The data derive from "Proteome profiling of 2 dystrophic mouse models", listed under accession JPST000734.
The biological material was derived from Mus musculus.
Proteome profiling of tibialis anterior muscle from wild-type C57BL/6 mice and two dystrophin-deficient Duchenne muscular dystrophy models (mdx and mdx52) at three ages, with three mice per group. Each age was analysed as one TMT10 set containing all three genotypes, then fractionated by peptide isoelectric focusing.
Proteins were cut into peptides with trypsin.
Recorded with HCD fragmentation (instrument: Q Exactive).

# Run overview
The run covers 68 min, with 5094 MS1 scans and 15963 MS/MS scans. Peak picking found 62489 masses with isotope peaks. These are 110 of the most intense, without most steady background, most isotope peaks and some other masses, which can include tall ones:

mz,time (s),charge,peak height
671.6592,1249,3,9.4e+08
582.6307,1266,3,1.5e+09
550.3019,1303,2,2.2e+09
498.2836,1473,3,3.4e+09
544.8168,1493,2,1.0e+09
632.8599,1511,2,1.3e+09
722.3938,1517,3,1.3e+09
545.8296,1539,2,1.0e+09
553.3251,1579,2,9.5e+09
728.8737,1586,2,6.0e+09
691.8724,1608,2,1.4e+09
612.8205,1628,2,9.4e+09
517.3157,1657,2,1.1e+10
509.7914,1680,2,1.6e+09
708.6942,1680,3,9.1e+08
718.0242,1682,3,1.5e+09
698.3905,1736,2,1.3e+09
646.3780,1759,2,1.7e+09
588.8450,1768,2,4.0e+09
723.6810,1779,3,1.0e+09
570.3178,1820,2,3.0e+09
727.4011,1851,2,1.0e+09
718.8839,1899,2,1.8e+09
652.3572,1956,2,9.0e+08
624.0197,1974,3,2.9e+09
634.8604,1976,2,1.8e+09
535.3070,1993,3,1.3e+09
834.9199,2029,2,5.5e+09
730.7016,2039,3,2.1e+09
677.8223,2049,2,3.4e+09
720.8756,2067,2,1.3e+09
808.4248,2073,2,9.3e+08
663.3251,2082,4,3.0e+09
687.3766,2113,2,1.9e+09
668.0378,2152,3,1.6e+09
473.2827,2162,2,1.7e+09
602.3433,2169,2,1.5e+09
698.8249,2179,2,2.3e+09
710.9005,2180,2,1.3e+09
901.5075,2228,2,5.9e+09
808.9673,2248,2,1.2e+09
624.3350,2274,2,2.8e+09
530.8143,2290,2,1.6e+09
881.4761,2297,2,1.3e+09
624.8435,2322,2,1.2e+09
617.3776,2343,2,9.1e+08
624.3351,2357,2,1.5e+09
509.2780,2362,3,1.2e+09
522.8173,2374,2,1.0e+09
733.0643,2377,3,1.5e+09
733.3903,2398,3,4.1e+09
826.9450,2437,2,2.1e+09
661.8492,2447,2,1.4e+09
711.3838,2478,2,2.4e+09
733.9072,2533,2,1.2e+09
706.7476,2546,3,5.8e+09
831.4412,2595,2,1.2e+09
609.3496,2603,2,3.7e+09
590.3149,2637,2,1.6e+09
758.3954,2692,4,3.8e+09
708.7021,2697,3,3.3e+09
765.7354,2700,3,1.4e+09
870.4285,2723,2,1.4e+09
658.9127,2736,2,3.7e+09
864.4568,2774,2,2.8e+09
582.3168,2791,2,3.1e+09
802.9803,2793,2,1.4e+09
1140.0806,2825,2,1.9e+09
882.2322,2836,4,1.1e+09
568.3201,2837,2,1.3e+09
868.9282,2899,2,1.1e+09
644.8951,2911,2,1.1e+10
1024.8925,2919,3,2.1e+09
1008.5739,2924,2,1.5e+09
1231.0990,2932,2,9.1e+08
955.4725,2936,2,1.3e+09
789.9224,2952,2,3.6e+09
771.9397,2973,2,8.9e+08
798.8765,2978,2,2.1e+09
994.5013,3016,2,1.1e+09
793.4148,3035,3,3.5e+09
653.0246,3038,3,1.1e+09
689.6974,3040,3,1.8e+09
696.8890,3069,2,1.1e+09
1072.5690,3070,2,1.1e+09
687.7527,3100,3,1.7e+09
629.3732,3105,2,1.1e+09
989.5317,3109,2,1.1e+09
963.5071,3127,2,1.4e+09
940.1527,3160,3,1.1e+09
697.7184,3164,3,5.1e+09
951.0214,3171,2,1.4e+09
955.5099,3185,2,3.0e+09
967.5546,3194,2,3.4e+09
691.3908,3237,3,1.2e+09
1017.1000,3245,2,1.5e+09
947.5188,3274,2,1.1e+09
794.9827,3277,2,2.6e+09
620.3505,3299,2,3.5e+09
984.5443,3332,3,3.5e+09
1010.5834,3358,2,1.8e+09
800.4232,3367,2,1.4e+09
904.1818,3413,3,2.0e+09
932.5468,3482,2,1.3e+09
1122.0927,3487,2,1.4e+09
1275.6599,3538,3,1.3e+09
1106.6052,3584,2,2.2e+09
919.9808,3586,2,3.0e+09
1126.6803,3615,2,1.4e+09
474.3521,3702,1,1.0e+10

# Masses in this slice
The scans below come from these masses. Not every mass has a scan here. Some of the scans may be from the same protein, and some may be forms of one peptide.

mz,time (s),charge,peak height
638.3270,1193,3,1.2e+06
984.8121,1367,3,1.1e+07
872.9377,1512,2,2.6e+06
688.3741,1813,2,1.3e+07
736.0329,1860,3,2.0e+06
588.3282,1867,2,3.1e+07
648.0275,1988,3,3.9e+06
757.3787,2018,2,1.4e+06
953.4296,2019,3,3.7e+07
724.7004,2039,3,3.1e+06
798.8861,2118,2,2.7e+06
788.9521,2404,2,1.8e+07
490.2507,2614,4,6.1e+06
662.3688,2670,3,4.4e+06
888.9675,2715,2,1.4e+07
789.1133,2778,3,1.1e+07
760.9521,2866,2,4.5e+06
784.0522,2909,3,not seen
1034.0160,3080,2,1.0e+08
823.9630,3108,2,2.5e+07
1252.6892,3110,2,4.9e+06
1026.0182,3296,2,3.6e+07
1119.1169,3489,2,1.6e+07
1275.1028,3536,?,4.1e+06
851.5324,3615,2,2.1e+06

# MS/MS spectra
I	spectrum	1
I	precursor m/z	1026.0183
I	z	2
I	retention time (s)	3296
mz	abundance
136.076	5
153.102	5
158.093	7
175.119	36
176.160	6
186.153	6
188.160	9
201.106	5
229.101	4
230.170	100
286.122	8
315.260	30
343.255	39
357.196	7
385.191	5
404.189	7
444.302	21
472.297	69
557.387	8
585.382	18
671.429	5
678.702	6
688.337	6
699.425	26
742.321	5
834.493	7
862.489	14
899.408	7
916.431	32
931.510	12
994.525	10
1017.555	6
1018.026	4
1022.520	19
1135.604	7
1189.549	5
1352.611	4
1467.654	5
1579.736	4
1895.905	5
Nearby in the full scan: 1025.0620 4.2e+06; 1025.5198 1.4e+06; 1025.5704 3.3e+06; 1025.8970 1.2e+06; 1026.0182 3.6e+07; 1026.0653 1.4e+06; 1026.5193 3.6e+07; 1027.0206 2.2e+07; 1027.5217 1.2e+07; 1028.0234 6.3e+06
Peak assignments: [(175.119, "y1 +R"), (404.189, "y4 +GGD"), (688.337, "y7 +GVQ"), (916.431, "y9 +PM"), (1189.549, "y11 +C[+57.0215]I"), (1352.611, "y12 +Y"), (1579.736, "y14 +LN"), (343.255, "b1 +[+229.1629]-L"), (472.297, "b2 +E"), (585.382, "b3 +L"), (699.425, "b4 +N"), (862.489, "b5 +Y"), (1022.520, "b6 +C[+57.0215]"), (1135.604, "b7 +I"), (158.093, "y1-NH3"), (899.408, "y9-NH3"), (315.260, "a1"), (444.302, "a2"), (557.387, "a3"), (671.429, "a4"), (834.493, "a5"), (994.525, "a6"), (201.106, "internal PM-CO"), (229.101, "internal PM"), (286.122, "internal PMG"), (385.191, "internal PMGV"), (136.076, "Y immonium"), (230.170, "cleaved tag")]
Interpretation: [+229.1629]-LELNYC[+57.0215]IPMGVQGGDR [0.99]

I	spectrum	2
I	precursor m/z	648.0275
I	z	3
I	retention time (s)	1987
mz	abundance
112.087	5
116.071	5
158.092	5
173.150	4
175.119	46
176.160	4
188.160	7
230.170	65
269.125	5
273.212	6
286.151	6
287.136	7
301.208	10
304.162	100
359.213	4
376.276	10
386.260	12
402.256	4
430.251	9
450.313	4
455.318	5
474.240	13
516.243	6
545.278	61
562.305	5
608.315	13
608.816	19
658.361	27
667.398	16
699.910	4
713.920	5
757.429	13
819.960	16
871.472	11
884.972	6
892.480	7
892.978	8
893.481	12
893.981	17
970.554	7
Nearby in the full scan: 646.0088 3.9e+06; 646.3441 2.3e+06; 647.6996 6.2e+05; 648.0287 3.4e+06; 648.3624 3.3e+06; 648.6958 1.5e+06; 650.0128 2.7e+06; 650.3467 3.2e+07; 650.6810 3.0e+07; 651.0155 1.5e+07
Peak assignments: [(175.119, "y1 +R"), (304.162, "y2 +E"), (516.243, "y4 +PD"), (970.554, "y6 +PK[+229.1629]"), (301.208, "b1 +[+229.1629]-A"), (430.251, "b2 +E"), (545.278, "b3 +D"), (658.361, "b4 +I"), (757.429, "b5 +V"), (871.472, "b6 +N"), (713.920, "b9 2+ +TPK[+229.1629]"), (819.960, "b11 2+ +PD"), (158.092, "y1-NH3"), (286.151, "y2-H2O"), (287.136, "y2-NH3"), (273.212, "a1"), (402.256, "a2"), (455.318, "internal PK[+229.1629]"), (667.398, "internal PK[+229.1629]PD"), (112.087, "R-NH3 immonium"), (230.170, "cleaved tag")]
Interpretation: [+229.1629]-AEDIVNTPK[+229.1629]PDER [0.99]

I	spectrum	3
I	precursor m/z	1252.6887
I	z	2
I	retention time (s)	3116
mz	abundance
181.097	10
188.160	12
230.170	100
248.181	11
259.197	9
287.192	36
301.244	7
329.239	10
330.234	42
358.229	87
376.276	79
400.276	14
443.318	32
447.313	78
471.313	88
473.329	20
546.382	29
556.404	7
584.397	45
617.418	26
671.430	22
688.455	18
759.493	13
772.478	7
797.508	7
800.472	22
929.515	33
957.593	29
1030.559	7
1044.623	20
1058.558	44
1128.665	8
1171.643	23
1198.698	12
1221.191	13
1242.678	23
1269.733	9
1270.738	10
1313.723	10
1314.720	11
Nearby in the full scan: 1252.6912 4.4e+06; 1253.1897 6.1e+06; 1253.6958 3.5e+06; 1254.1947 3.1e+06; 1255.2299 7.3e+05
Peak assignments: [(376.276, "y1 +K[+229.1629]"), (447.313, "y2 +A"), (546.382, "y3 +V"), (617.418, "y4 +A"), (688.455, "y5 +A"), (759.493, "y6 +A"), (957.593, "y8 +PT"), (1044.623, "y9 +S"), (287.192, "b1 +[+229.1629]-G"), (358.229, "b2 +A"), (471.313, "b3 +I"), (584.397, "b4 +L"), (671.430, "b5 +S"), (800.472, "b6 +E"), (929.515, "b7 +E"), (1058.558, "b8 +E"), (1171.643, "b9 +L"), (1242.678, "b10 +A"), (1313.723, "b11 +A"), (1198.698, "y11-CH4SO"), (1269.733, "y12-CH4SO"), (259.197, "a1"), (330.234, "a2"), (443.318, "a3"), (556.404, "a4"), (772.478, "a6"), (1030.559, "a8"), (230.170, "cleaved tag"), (1270.738, "y12-CH4SO 13C"), (1314.720, "b11 13C")]
Interpretation: [+229.1629]-GAILSEEELAAM[+15.9949]SPTAAAVAK[+229.1629] [0.99]

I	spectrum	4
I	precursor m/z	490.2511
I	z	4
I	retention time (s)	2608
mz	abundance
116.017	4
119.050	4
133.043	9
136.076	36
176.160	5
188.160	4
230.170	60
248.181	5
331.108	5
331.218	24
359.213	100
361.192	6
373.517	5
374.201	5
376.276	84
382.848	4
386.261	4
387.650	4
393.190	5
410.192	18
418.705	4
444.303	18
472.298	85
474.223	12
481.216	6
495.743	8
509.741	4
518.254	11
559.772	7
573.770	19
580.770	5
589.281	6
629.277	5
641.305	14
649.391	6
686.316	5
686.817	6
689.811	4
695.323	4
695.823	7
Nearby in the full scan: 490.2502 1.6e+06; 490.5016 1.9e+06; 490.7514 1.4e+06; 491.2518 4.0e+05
Peak assignments: [(376.276, "y1 +K[+229.1629]"), (649.391, "y3 +C[+57.0215]I"), (695.323, "y9 2+"), (359.213, "b1 +[+229.1629]-E"), (472.298, "b2 +L"), (686.316, "y9-H2O 2+"), (331.218, "a1"), (444.303, "a2"), (133.043, "C(cam) immonium"), (136.076, "Y immonium"), (230.170, "cleaved tag"), (686.817, "y9-H2O 2+ 13C")]
Interpretation: [+229.1629]-ELPPDQAQYC[+57.0215]IK[+229.1629], carrying a calcium ion in place of two protons (+37.947 Da) at an undetermined site [0.40]

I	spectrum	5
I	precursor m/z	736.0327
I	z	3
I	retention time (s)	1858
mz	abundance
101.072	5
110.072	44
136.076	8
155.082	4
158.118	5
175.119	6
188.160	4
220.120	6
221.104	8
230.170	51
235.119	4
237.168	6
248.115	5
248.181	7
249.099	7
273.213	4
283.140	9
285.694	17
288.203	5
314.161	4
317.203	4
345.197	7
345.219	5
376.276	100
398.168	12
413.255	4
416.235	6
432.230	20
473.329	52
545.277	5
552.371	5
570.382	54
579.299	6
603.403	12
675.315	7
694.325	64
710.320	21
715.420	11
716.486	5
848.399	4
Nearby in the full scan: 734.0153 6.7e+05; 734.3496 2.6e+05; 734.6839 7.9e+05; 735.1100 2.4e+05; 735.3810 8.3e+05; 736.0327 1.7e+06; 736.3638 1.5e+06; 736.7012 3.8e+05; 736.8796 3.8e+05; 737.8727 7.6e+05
Peak assignments: [(376.276, "y1 +K[+229.1629]"), (473.329, "y2 +P"), (237.168, "y2 2+"), (570.382, "y3 +P"), (285.694, "y3 2+"), (317.203, "b1 +[+229.1629]-S"), (432.230, "b2 +D"), (579.299, "b3 +F"), (694.325, "b4 +D"), (552.371, "y3-H2O"), (235.119, "internal HP"), (101.072, "Q immonium"), (110.072, "H immonium"), (136.076, "Y immonium"), (230.170, "cleaved tag")]
Interpretation: [+229.1629]-SDFDP[+15.9949]GQDTYQHPPK[+229.1629] [0.50]; alternatively [+229.1629]-SDFDPGQDTYQH[+15.9949]PPK[+229.1629] [0.05]
Positional isomers that this scan does not fully resolve.

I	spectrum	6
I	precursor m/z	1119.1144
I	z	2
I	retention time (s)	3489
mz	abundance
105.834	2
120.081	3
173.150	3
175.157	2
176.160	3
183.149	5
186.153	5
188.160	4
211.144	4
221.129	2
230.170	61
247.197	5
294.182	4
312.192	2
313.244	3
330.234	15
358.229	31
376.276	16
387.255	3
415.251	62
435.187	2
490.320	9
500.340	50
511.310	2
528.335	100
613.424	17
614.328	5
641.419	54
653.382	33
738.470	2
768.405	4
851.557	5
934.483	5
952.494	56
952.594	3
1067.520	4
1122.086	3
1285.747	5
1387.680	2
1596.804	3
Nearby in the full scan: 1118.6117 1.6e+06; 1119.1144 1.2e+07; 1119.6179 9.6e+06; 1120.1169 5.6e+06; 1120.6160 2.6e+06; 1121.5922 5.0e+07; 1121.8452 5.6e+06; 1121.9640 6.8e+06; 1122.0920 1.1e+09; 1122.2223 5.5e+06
Peak assignments: [(376.276, "y1 +K[+229.1629]"), (490.320, "y2 +N"), (653.382, "y3 +Y"), (768.405, "y4 +D"), (952.494, "y6 +PS"), (1067.520, "y7 +D"), (1596.804, "y12"), (358.229, "b1 +[+229.1629]-Q"), (415.251, "b2 +G"), (528.335, "b3 +L"), (641.419, "b4 +L"), (738.470, "b5 +P"), (851.557, "b6 +L"), (1285.747, "b10"), (934.483, "y6-H2O"), (511.310, "b3-NH3"), (330.234, "a1"), (387.255, "a2"), (500.340, "a3"), (613.424, "a4"), (183.149, "internal LP-CO"), (211.144, "internal LP"), (294.182, "internal PLT-H2O"), (312.192, "internal PLT"), (435.187, "internal TFAD"), (120.081, "F immonium"), (230.170, "cleaved tag")]
Interpretation: [+229.1629]-QGLLPLTFADPSDYNK[+229.1629] [0.99]

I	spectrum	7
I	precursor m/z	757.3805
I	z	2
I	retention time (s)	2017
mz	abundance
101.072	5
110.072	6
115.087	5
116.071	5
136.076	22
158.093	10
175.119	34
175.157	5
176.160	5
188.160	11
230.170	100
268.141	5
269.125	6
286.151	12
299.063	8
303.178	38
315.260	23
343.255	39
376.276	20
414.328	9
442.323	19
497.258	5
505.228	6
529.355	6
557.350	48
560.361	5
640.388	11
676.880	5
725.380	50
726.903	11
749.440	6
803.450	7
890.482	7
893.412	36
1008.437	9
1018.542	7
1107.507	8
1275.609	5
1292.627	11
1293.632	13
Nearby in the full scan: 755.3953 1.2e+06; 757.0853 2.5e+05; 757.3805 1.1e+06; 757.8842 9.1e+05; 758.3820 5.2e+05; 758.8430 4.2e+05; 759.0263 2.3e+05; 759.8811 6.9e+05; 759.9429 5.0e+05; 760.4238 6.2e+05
Peak assignments: [(175.119, "y1 +R"), (303.178, "y2 +Q"), (343.255, "b1 +[+229.1629]-L"), (442.323, "b2 +V"), (557.350, "b3 +D"), (158.093, "y1-NH3"), (286.151, "y2-NH3"), (893.412, "y8-CH4SO"), (1008.437, "y9-CH4SO"), (1107.507, "y10-CH4SO"), (640.388, "b4-CH4SO"), (803.450, "b5-CH4SO"), (890.482, "b6-CH4SO"), (1018.542, "b8-CH4SO"), (315.260, "a1"), (414.328, "a2"), (529.355, "a3"), (725.380, "prec-CH4SO 2+"), (101.072, "Q immonium"), (136.076, "Y immonium"), (230.170, "cleaved tag")]
Interpretation: [+229.1629]-LVDM[+15.9949]YSAGEQR [0.99]

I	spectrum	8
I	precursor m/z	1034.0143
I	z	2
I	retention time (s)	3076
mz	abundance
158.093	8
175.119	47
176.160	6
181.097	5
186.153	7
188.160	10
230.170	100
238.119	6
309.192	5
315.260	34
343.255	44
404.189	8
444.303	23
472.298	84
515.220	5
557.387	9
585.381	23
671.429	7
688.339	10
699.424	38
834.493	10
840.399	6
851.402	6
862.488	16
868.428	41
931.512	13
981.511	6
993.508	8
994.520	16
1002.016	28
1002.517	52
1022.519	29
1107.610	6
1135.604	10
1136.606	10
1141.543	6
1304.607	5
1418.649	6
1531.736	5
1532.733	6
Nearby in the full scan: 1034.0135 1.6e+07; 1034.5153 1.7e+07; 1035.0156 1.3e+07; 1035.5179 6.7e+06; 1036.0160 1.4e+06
Compared with scan 1, the neutral mass is about 15.99 Da heavier. The peaks in common include that scan's b3, b4, b5, b6, b7, y1, y4 and y7.
Peak assignments: [(175.119, "y1 +R"), (404.189, "y4 +GGD"), (688.339, "y7 +GVQ"), (343.255, "b1 +[+229.1629]-L"), (472.298, "b2 +E"), (585.381, "b3 +L"), (699.424, "b4 +N"), (862.488, "b5 +Y"), (1022.519, "b6 +C[+57.0215]"), (1135.604, "b7 +I"), (158.093, "y1-NH3"), (515.220, "y5-NH3"), (868.428, "y9-CH4SO"), (981.511, "y10-CH4SO"), (1141.543, "y11-CH4SO"), (1304.607, "y12-CH4SO"), (1418.649, "y13-CH4SO"), (1531.736, "y14-CH4SO"), (315.260, "a1"), (444.303, "a2"), (557.387, "a3"), (671.429, "a4"), (834.493, "a5"), (994.520, "a6"), (1107.610, "a7"), (1002.016, "prec-CH4SO 2+"), (230.170, "cleaved tag"), (1002.517, "prec-CH4SO 2+ 13C"), (1136.606, "b7 13C"), (1532.733, "y14-CH4SO 13C")]
Interpretation: [+229.1629]-LELNYC[+57.0215]IPM[+15.9949]GVQGGDR [0.99]

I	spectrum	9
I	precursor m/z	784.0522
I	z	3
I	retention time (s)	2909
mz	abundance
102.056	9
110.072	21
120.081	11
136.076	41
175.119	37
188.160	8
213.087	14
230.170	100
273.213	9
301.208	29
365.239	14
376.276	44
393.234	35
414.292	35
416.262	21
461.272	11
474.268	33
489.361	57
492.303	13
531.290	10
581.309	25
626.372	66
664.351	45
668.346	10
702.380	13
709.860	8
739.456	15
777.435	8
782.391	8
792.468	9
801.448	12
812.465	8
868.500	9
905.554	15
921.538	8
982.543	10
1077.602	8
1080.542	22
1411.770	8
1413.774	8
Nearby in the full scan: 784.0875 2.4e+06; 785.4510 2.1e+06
Peak assignments: [(175.119, "y1 +R"), (416.262, "y3 +QL"), (531.290, "y4 +D"), (668.346, "y5 +H"), (782.391, "y6 +N"), (301.208, "b1 +[+229.1629]-A"), (414.292, "b2 +L"), (626.372, "b4 +PD"), (739.456, "b5 +I"), (868.500, "b6 +E"), (982.543, "b7 +N"), (273.213, "a1"), (102.056, "E immonium"), (110.072, "H immonium"), (120.081, "F immonium"), (136.076, "Y immonium"), (230.170, "cleaved tag")]
Interpretation: [+229.1629]-ALPDIENYM[+15.9949]FENHDQLR [0.99]

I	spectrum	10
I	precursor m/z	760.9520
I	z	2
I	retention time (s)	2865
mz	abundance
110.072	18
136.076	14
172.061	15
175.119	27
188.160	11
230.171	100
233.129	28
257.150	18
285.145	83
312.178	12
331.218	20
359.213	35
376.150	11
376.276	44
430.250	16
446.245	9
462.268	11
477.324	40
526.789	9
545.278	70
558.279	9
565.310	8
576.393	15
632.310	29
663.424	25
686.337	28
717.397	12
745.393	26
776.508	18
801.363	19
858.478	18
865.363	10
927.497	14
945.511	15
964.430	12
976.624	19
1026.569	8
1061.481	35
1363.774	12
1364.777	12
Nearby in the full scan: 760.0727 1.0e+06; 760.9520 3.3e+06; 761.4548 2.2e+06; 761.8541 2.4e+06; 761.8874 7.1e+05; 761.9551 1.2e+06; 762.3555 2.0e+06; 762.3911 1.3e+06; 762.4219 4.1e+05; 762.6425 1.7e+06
Peak assignments: [(376.276, "y1 +K[+229.1629]"), (477.324, "y2 +T"), (576.393, "y3 +V"), (663.424, "y4 +S"), (776.508, "y5 +L"), (976.624, "y7 +SL"), (359.213, "b1 +[+229.1629]-E"), (430.250, "b2 +A"), (545.278, "b3 +D"), (632.310, "b4 +S"), (745.393, "b5 +L"), (858.478, "b6 +L"), (945.511, "b7 +S"), (927.497, "b7-H2O"), (1026.569, "b8-H2O"), (331.218, "a1"), (717.397, "a5"), (230.171, "cleaved tag")]
Interpretation: [+229.1629]-EADSLLSVTK[+229.1629] [0.99]

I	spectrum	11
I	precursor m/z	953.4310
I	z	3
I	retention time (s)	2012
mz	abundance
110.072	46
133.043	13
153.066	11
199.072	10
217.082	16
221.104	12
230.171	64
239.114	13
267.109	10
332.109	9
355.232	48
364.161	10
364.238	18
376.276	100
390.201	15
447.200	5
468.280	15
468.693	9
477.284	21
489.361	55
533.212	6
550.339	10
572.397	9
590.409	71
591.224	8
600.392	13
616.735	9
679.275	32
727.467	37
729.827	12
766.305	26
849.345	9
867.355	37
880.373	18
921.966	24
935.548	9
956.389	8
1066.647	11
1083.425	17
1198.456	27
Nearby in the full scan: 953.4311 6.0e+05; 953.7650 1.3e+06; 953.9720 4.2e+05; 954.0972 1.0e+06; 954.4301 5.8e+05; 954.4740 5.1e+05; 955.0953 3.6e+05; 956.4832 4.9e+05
Peak assignments: [(376.276, "y1 +K[+229.1629]"), (489.361, "y2 +I"), (590.409, "y3 +T"), (727.467, "y4 +H"), (364.238, "y4 2+"), (477.284, "y6 2+ +PE"), (1066.647, "y7 +L"), (390.201, "b1 +[+229.1629]-C[+57.0215]"), (679.275, "b3 +C[+57.0215]E"), (766.305, "b4 +S"), (867.355, "b5 +T"), (1083.425, "b7 +SE"), (1198.456, "b8 +D"), (572.397, "y3-H2O"), (355.232, "y4-H2O 2+"), (935.548, "y6-H2O"), (468.280, "y6-H2O 2+"), (849.345, "b5-H2O"), (199.072, "internal ES-H2O"), (217.082, "internal ES"), (221.104, "internal HT-H2O"), (239.114, "internal HT"), (267.109, "internal EH"), (332.109, "internal SED"), (364.161, "internal PEH"), (110.072, "H immonium"), (133.043, "C(cam) immonium"), (230.171, "cleaved tag")]
Interpretation: [+229.1629]-C[+57.0215]C[+57.0215]ESTSEDC[+57.0215]M[+15.9949]ASELPEHTIK[+229.1629] [0.99]

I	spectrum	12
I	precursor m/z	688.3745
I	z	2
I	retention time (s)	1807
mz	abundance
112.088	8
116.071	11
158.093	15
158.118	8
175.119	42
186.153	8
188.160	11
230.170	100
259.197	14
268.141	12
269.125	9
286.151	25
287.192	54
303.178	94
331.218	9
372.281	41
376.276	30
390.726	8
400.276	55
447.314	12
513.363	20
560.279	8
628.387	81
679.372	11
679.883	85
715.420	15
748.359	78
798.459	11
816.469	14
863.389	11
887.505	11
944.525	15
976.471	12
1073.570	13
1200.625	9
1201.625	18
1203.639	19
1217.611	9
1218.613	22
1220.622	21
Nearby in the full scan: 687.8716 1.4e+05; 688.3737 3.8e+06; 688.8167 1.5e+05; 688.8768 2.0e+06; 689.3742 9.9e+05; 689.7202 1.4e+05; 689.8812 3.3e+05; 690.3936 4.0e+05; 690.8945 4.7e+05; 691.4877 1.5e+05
Peak assignments: [(175.119, "y1 +R"), (303.178, "y2 +Q"), (560.279, "y5 +AGE"), (748.359, "y7 +ST"), (863.389, "y8 +D"), (976.471, "y9 +I"), (287.192, "b1 +[+229.1629]-G"), (400.276, "b2 +I"), (513.363, "b3 +I"), (628.387, "b4 +D"), (715.420, "b5 +S"), (816.469, "b6 +T"), (887.505, "b7 +A"), (944.525, "b8 +G"), (1073.570, "b9 +E"), (1201.625, "b10 +Q"), (158.093, "y1-NH3"), (286.151, "y2-NH3"), (798.459, "b6-H2O"), (259.197, "a1"), (372.281, "a2"), (679.372, "prec-H2O 2+"), (112.088, "R-NH3 immonium"), (230.170, "cleaved tag")]
Interpretation: [+229.1629]-GIIDSTAGEQR [0.99]

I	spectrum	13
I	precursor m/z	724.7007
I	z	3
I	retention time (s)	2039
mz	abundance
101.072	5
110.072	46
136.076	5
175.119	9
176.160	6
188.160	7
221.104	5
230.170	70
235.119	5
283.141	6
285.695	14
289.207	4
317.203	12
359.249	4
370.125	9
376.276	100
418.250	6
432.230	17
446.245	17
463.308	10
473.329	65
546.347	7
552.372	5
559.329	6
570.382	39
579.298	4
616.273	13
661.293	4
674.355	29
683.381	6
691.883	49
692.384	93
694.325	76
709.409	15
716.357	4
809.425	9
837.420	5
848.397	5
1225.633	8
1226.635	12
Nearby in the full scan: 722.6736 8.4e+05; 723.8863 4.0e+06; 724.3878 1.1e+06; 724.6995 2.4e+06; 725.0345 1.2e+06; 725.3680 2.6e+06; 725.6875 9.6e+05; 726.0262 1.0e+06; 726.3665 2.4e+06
Peak assignments: [(376.276, "y1 +K[+229.1629]"), (473.329, "y2 +P"), (570.382, "y3 +P"), (285.695, "y3 2+"), (418.250, "y5 2+ +QH"), (317.203, "b1 +[+229.1629]-S"), (432.230, "b2 +D"), (579.298, "b3 +F"), (694.325, "b4 +D"), (848.397, "b6 +PG"), (359.249, "y1-NH3"), (552.372, "y3-H2O"), (289.207, "a1"), (235.119, "internal HP"), (283.141, "internal PGQ"), (101.072, "Q immonium"), (110.072, "H immonium"), (136.076, "Y immonium"), (230.170, "cleaved tag")]
Interpretation: [+229.1629]-SDFDPGQD[-18.0106]TYQHPPK[+229.1629] [0.75]; alternatively [+229.1629]-SDFDPGQDT[-18.0106]YQHPPK[+229.1629] [0.10]
Positional isomers that this scan does not fully resolve.

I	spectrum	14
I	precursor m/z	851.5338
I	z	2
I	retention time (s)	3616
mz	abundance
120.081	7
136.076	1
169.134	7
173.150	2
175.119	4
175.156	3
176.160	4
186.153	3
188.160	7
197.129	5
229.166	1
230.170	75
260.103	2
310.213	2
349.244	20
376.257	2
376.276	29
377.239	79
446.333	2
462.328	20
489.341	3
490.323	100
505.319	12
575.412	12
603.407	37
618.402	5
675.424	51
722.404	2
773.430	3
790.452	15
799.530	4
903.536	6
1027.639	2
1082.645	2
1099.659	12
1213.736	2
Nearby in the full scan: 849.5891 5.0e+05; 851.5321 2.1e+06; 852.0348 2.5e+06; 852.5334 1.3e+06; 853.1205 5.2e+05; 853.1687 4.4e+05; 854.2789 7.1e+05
Peak assignments: [(376.276, "y1 +K[+229.1629]"), (505.319, "y2 +E"), (618.402, "y3 +L"), (675.424, "y4 +G"), (790.452, "y5 +N[+0.9840]"), (903.536, "y6 +L"), (1099.659, "y8 +PV"), (377.239, "b1 +[+229.1629]-F"), (490.323, "b2 +L"), (603.407, "b3 +I"), (799.530, "b5 +PV"), (1027.639, "b7 +LN[+0.9840]"), (773.430, "y5-NH3"), (349.244, "a1"), (462.328, "a2"), (575.412, "a3"), (169.134, "internal PV-CO"), (197.129, "internal PV"), (310.213, "internal IPV"), (120.081, "F immonium"), (230.170, "cleaved tag")]
Interpretation: [+229.1629]-FLIPVLN[+0.9840]GLEK[+229.1629] [0.99]

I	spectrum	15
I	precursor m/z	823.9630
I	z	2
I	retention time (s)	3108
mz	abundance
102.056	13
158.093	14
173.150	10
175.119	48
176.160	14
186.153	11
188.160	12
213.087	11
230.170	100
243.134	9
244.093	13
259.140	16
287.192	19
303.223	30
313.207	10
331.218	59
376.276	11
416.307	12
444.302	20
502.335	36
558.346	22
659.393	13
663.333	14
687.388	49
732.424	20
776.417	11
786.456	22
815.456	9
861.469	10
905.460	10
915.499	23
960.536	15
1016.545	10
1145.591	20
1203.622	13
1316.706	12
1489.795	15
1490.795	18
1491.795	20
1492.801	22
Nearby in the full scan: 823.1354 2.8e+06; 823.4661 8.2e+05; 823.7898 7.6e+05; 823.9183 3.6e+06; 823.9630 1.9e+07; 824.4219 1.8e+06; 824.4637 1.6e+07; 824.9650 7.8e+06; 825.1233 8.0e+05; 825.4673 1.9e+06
Peak assignments: [(175.119, "y1 +R"), (502.335, "y4 +ILT"), (732.424, "y6 +TQ[+0.9840]"), (861.469, "y7 +E"), (960.536, "y8 +V"), (1203.622, "y10 +NE"), (1316.706, "y11 +I"), (331.218, "b1 +[+229.1629]-T"), (444.302, "b2 +I"), (558.346, "b3 +N"), (687.388, "b4 +E"), (786.456, "b5 +V"), (915.499, "b6 +E"), (1016.545, "b7 +T"), (1145.591, "b8 +Q[+0.9840]"), (158.093, "y1-NH3"), (259.140, "y2-NH3"), (303.223, "a1"), (416.307, "a2"), (659.393, "a4"), (815.456, "prec-NH3 2+"), (243.134, "internal Q[+0.9840]I"), (244.093, "internal NE"), (102.056, "E immonium"), (230.170, "cleaved tag")]
Interpretation: [+229.1629]-TINEVETQ[+0.9840]ILTR [0.99]

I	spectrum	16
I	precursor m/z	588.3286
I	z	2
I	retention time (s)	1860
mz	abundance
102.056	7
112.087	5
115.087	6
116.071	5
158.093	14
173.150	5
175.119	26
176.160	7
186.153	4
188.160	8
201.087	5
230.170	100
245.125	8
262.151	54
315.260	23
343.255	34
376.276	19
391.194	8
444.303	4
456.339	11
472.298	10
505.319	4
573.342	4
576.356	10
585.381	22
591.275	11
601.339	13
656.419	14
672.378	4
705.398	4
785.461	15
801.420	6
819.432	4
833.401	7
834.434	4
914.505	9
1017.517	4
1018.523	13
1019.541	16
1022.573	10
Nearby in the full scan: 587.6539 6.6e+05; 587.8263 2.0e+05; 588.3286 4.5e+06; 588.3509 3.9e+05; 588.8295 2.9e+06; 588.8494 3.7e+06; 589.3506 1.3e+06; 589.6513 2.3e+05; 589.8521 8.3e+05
Peak assignments: [(175.119, "y1 +R"), (262.151, "y2 +S"), (391.194, "y3 +E"), (591.275, "y5 +AE"), (833.401, "y7 +IE"), (343.255, "b1 +[+229.1629]-I"), (456.339, "b2 +I"), (585.381, "b3 +E"), (656.419, "b4 +A"), (785.461, "b5 +E"), (914.505, "b6 +E"), (158.093, "y1-NH3"), (245.125, "y2-NH3"), (315.260, "a1"), (201.087, "internal EA"), (102.056, "E immonium"), (112.087, "R-NH3 immonium"), (230.170, "cleaved tag")]
Interpretation: [+229.1629]-IIEAEESR [0.99]

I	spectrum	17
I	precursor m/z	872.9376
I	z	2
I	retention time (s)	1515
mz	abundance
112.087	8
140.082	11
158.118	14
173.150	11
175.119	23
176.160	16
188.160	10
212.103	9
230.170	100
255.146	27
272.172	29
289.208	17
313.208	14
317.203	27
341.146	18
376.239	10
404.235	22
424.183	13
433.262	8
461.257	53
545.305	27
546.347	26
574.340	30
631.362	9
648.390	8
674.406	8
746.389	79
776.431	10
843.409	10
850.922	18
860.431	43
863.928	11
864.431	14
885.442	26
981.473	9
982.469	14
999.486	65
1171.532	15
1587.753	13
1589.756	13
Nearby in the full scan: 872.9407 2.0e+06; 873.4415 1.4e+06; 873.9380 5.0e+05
Peak assignments: [(175.119, "y1 +R"), (272.172, "y2 +P"), (545.305, "y5 +TAT"), (885.442, "y9"), (999.486, "y10 +N"), (1171.532, "y12 +GD"), (317.203, "b1 +[+229.1629]-S"), (404.235, "b2 +S"), (461.257, "b3 +G"), (574.340, "b4 +I"), (631.362, "b5 +G"), (746.389, "b6 +D"), (860.431, "b7 +N"), (255.146, "y2-NH3"), (981.473, "y10-H2O"), (982.469, "y10-NH3"), (843.409, "b7-NH3"), (289.208, "a1"), (376.239, "a2"), (433.262, "a3"), (546.347, "a4"), (863.928, "prec-H2O 2+"), (864.431, "prec-NH3 2+"), (212.103, "internal NP"), (341.146, "internal PGGE"), (112.087, "R-NH3 immonium"), (230.170, "cleaved tag")]
Interpretation: [+229.1629]-SSGIGDNPGGETATPR [0.99]

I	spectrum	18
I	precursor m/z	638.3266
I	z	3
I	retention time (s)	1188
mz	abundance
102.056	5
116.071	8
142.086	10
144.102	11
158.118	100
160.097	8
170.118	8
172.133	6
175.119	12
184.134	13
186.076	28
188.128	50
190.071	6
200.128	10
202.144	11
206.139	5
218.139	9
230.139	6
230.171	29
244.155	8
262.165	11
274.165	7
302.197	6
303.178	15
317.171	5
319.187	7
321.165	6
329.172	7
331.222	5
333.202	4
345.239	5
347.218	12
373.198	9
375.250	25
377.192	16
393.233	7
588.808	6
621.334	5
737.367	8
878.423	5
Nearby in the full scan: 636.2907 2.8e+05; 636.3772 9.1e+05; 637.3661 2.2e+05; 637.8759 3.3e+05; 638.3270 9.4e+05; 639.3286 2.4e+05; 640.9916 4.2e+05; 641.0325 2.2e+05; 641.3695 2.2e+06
Peak assignments: [(175.119, "y1 +R"), (303.178, "y2 +Q"), (588.808, "y7 2+"), (393.233, "b1 +[+229.1629]-Y"), (737.367, "b5"), (102.056, "E immonium"), (230.171, "cleaved tag")]
Interpretation: [+229.1629]-YAGTDEEK[+229.1629]EEQR [0.90]

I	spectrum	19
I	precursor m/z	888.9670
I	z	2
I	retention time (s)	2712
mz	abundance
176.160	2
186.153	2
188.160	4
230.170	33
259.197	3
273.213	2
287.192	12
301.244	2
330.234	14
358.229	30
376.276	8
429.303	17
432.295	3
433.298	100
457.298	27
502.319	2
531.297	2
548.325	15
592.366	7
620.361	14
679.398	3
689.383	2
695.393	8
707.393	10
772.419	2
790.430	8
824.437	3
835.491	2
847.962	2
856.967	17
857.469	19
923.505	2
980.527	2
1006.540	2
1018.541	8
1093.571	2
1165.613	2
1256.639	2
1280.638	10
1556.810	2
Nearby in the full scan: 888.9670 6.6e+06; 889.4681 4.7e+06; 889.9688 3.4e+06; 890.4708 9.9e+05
Peak assignments: [(376.276, "y1 +K[+229.1629]"), (433.298, "y2 +G"), (548.325, "y3 +N[+0.9840]"), (695.393, "y4 +F"), (824.437, "y5 +E"), (923.505, "y6 +V"), (287.192, "b1 +[+229.1629]-G"), (358.229, "b2 +A"), (457.298, "b3 +V"), (620.361, "b4 +Y"), (707.393, "b5 +S"), (531.297, "y3-NH3"), (1006.540, "y7-CH4SO"), (1093.571, "y8-CH4SO"), (1256.639, "y9-CH4SO"), (689.383, "b5-H2O"), (790.430, "b6-CH4SO"), (1018.541, "b8-CH4SO"), (1165.613, "b9-CH4SO"), (1280.638, "b10-CH4SO"), (259.197, "a1"), (330.234, "a2"), (429.303, "a3"), (592.366, "a4"), (679.398, "a5"), (856.967, "prec-CH4SO 2+"), (230.170, "cleaved tag"), (857.469, "prec-CH4SO 2+ 13C")]
Interpretation: [+229.1629]-GAVYSM[+15.9949]VEFN[+0.9840]GK[+229.1629] [0.99]

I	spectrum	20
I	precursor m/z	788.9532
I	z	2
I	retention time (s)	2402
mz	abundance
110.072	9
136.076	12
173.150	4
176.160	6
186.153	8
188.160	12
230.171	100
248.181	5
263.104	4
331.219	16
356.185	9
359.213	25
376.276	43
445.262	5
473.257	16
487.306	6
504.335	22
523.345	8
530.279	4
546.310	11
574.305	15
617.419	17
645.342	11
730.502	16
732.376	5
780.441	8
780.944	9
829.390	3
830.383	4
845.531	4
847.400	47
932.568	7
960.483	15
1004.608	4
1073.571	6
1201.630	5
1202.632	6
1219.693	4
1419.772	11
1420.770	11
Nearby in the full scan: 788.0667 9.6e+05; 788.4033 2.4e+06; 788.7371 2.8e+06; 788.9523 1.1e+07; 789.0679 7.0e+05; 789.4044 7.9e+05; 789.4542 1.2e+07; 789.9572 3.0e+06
Peak assignments: [(376.276, "y1 +K[+229.1629]"), (504.335, "y2 +Q"), (617.419, "y3 +L"), (730.502, "y4 +I"), (845.531, "y5 +D"), (932.568, "y6 +S"), (359.213, "b1 +[+229.1629]-E"), (473.257, "b2 +N"), (574.305, "b3 +T"), (645.342, "b4 +A"), (732.376, "b5 +S"), (847.400, "b6 +D"), (960.483, "b7 +I"), (1073.571, "b8 +L"), (1201.630, "b9 +Q"), (487.306, "y2-NH3"), (829.390, "b6-H2O"), (331.219, "a1"), (445.262, "a2"), (546.310, "a3"), (780.441, "prec-NH3 2+"), (230.171, "cleaved tag"), (780.944, "prec-NH3 2+ 13C"), (1202.632, "b9 13C")]
Interpretation: [+229.1629]-ENTASDILQK[+229.1629] [0.99]

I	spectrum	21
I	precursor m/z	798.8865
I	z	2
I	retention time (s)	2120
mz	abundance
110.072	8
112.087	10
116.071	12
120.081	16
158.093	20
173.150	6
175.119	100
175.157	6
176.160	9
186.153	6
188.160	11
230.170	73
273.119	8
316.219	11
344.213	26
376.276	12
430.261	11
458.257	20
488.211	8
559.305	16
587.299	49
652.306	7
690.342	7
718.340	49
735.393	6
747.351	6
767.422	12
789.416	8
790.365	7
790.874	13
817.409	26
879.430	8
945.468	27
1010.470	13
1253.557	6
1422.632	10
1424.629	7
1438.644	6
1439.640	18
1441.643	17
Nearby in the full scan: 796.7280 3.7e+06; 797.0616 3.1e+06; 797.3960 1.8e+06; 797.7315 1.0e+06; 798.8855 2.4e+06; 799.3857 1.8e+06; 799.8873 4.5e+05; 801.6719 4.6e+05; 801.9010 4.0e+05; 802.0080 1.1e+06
Peak assignments: [(175.119, "y1 +R"), (652.306, "y5"), (879.430, "y7 +VQ"), (1010.470, "y8 +M"), (1253.557, "y10 +NE"), (344.213, "b1 +[+229.1629]-N"), (458.257, "b2 +N"), (587.299, "b3 +E"), (718.340, "b4 +M"), (817.409, "b5 +V"), (945.468, "b6 +Q"), (158.093, "y1-NH3"), (273.119, "y2-NH3"), (488.211, "y4-NH3"), (316.219, "a1"), (430.261, "a2"), (559.305, "a3"), (690.342, "a4"), (789.416, "a5"), (112.087, "R-NH3 immonium"), (120.081, "F immonium"), (230.170, "cleaved tag")]
Interpretation: [+229.1629]-NNEMVQFNTDR [0.99]

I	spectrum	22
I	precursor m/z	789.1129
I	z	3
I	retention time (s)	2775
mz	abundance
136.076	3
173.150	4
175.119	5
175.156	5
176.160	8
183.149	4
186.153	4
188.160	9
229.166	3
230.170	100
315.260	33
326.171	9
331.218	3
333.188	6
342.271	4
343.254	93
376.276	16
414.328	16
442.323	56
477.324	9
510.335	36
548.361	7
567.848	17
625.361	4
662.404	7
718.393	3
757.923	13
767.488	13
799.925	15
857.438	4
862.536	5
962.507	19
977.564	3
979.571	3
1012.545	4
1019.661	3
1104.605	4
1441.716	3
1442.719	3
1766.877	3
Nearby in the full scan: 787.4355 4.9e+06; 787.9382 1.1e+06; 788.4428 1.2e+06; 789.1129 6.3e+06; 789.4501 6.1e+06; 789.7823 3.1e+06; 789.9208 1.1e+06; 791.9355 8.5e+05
Peak assignments: [(376.276, "y1 +K[+229.1629]"), (477.324, "y2 +T"), (548.361, "y3 +A"), (662.404, "y4 +N"), (1019.661, "y5 +K[+229.1629]"), (510.335, "y5 2+"), (567.848, "y6 2+ +D"), (625.361, "y7 2+ +D"), (718.393, "y9 2+ +GE"), (799.925, "y10 2+ +Y"), (857.438, "y11 2+ +D"), (962.507, "y13 2+ +PL"), (343.254, "b1 +[+229.1629]-L"), (442.323, "b2 +V"), (767.488, "b5 +PLD"), (315.260, "a1"), (414.328, "a2"), (326.171, "internal PLD"), (136.076, "Y immonium"), (230.170, "cleaved tag")]
Interpretation: [+229.1629]-LVPLDYGEDDK[+229.1629]NATK[+229.1629] [0.99]

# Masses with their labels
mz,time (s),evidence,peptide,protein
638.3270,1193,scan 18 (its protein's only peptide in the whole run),[+229.1629]-YAGTDEEK[+229.1629]EEQR,Tatdn3 (rests on one peptide)
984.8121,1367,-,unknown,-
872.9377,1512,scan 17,[+229.1629]-SSGIGDNPGGETATPR,Lrba
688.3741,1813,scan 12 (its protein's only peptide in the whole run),[+229.1629]-GIIDSTAGEQR,Atp2b4 (rests on one peptide)
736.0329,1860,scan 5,[+229.1629]-SDFDP[+15.9949]GQDTYQHPPK[+229.1629] (uncertain),"Aco2, if the peptide is right"
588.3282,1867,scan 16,[+229.1629]-IIEAEESR,Dnajc11
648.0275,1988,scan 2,[+229.1629]-AEDIVNTPK[+229.1629]PDER,Actn2
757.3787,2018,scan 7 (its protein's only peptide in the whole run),[+229.1629]-LVDM[+15.9949]YSAGEQR,Mxra8 (rests on one peptide)
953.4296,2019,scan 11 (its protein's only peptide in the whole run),[+229.1629]-C[+57.0215]C[+57.0215]ESTSEDC[+57.0215]M[+15.9949]ASELPEHTIK[+229.1629],Gc (rests on one peptide)
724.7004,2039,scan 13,[+229.1629]-SDFDPGQD[-18.0106]TYQHPPK[+229.1629] (site uncertain),Aco2
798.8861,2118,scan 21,[+229.1629]-NNEMVQFNTDR,Myot
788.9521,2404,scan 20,[+229.1629]-ENTASDILQK[+229.1629],Dnajc11
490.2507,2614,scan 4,[+229.1629]-ELPPDQAQYC[+57.0215]IK[+229.1629] with a calcium ion in place of two protons (+37.947 Da) (unlocalised) (only a guess),"Actn2, if the peptide is right"
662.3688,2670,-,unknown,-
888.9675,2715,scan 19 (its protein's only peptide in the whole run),[+229.1629]-GAVYSM[+15.9949]VEFN[+0.9840]GK[+229.1629],Ddb1 (rests on one peptide)
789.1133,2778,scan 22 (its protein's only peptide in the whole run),[+229.1629]-LVPLDYGEDDK[+229.1629]NATK[+229.1629],Rbm25 (rests on one peptide)
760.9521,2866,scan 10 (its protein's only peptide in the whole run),[+229.1629]-EADSLLSVTK[+229.1629],Mreg (rests on one peptide)
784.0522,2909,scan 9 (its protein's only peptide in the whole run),[+229.1629]-ALPDIENYM[+15.9949]FENHDQLR,Unc45b (rests on one peptide)
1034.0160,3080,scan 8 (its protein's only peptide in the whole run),[+229.1629]-LELNYC[+57.0215]IPM[+15.9949]GVQGGDR,Samm50 (rests on one peptide)
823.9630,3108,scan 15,[+229.1629]-TINEVETQ[+0.9840]ILTR,Actn2
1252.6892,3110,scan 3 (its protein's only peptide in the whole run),[+229.1629]-GAILSEEELAAM[+15.9949]SPTAAAVAK[+229.1629],Tpr (rests on one peptide)
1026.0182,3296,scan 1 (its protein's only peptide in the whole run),[+229.1629]-LELNYC[+57.0215]IPMGVQGGDR,Samm50 (rests on one peptide)
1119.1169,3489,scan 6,[+229.1629]-QGLLPLTFADPSDYNK[+229.1629],Aco2
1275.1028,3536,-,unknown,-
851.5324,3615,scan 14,[+229.1629]-FLIPVLN[+0.9840]GLEK[+229.1629],Sympk

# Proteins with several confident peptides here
- Scans 2 and 15: 2 peptides of Alpha-actinin-2 (Actn2, Q9JI91). These scans cover residues 231-243 and 734-745 of its 894 residues. Scan 4 may belong here too.
- Scans 6 and 13: 2 peptides of Aconitate hydratase, mitochondrial (Aco2, Q99KI0). These scans cover residues 535-549 and 702-717 of its 780 residues. Scan 5 may belong here too.
- Scans 16 and 20: 2 peptides of DnaJ homolog subfamily C member 11 (Dnajc11, Q5U458). These scans cover residues 425-434 and 452-459 of its 559 residues.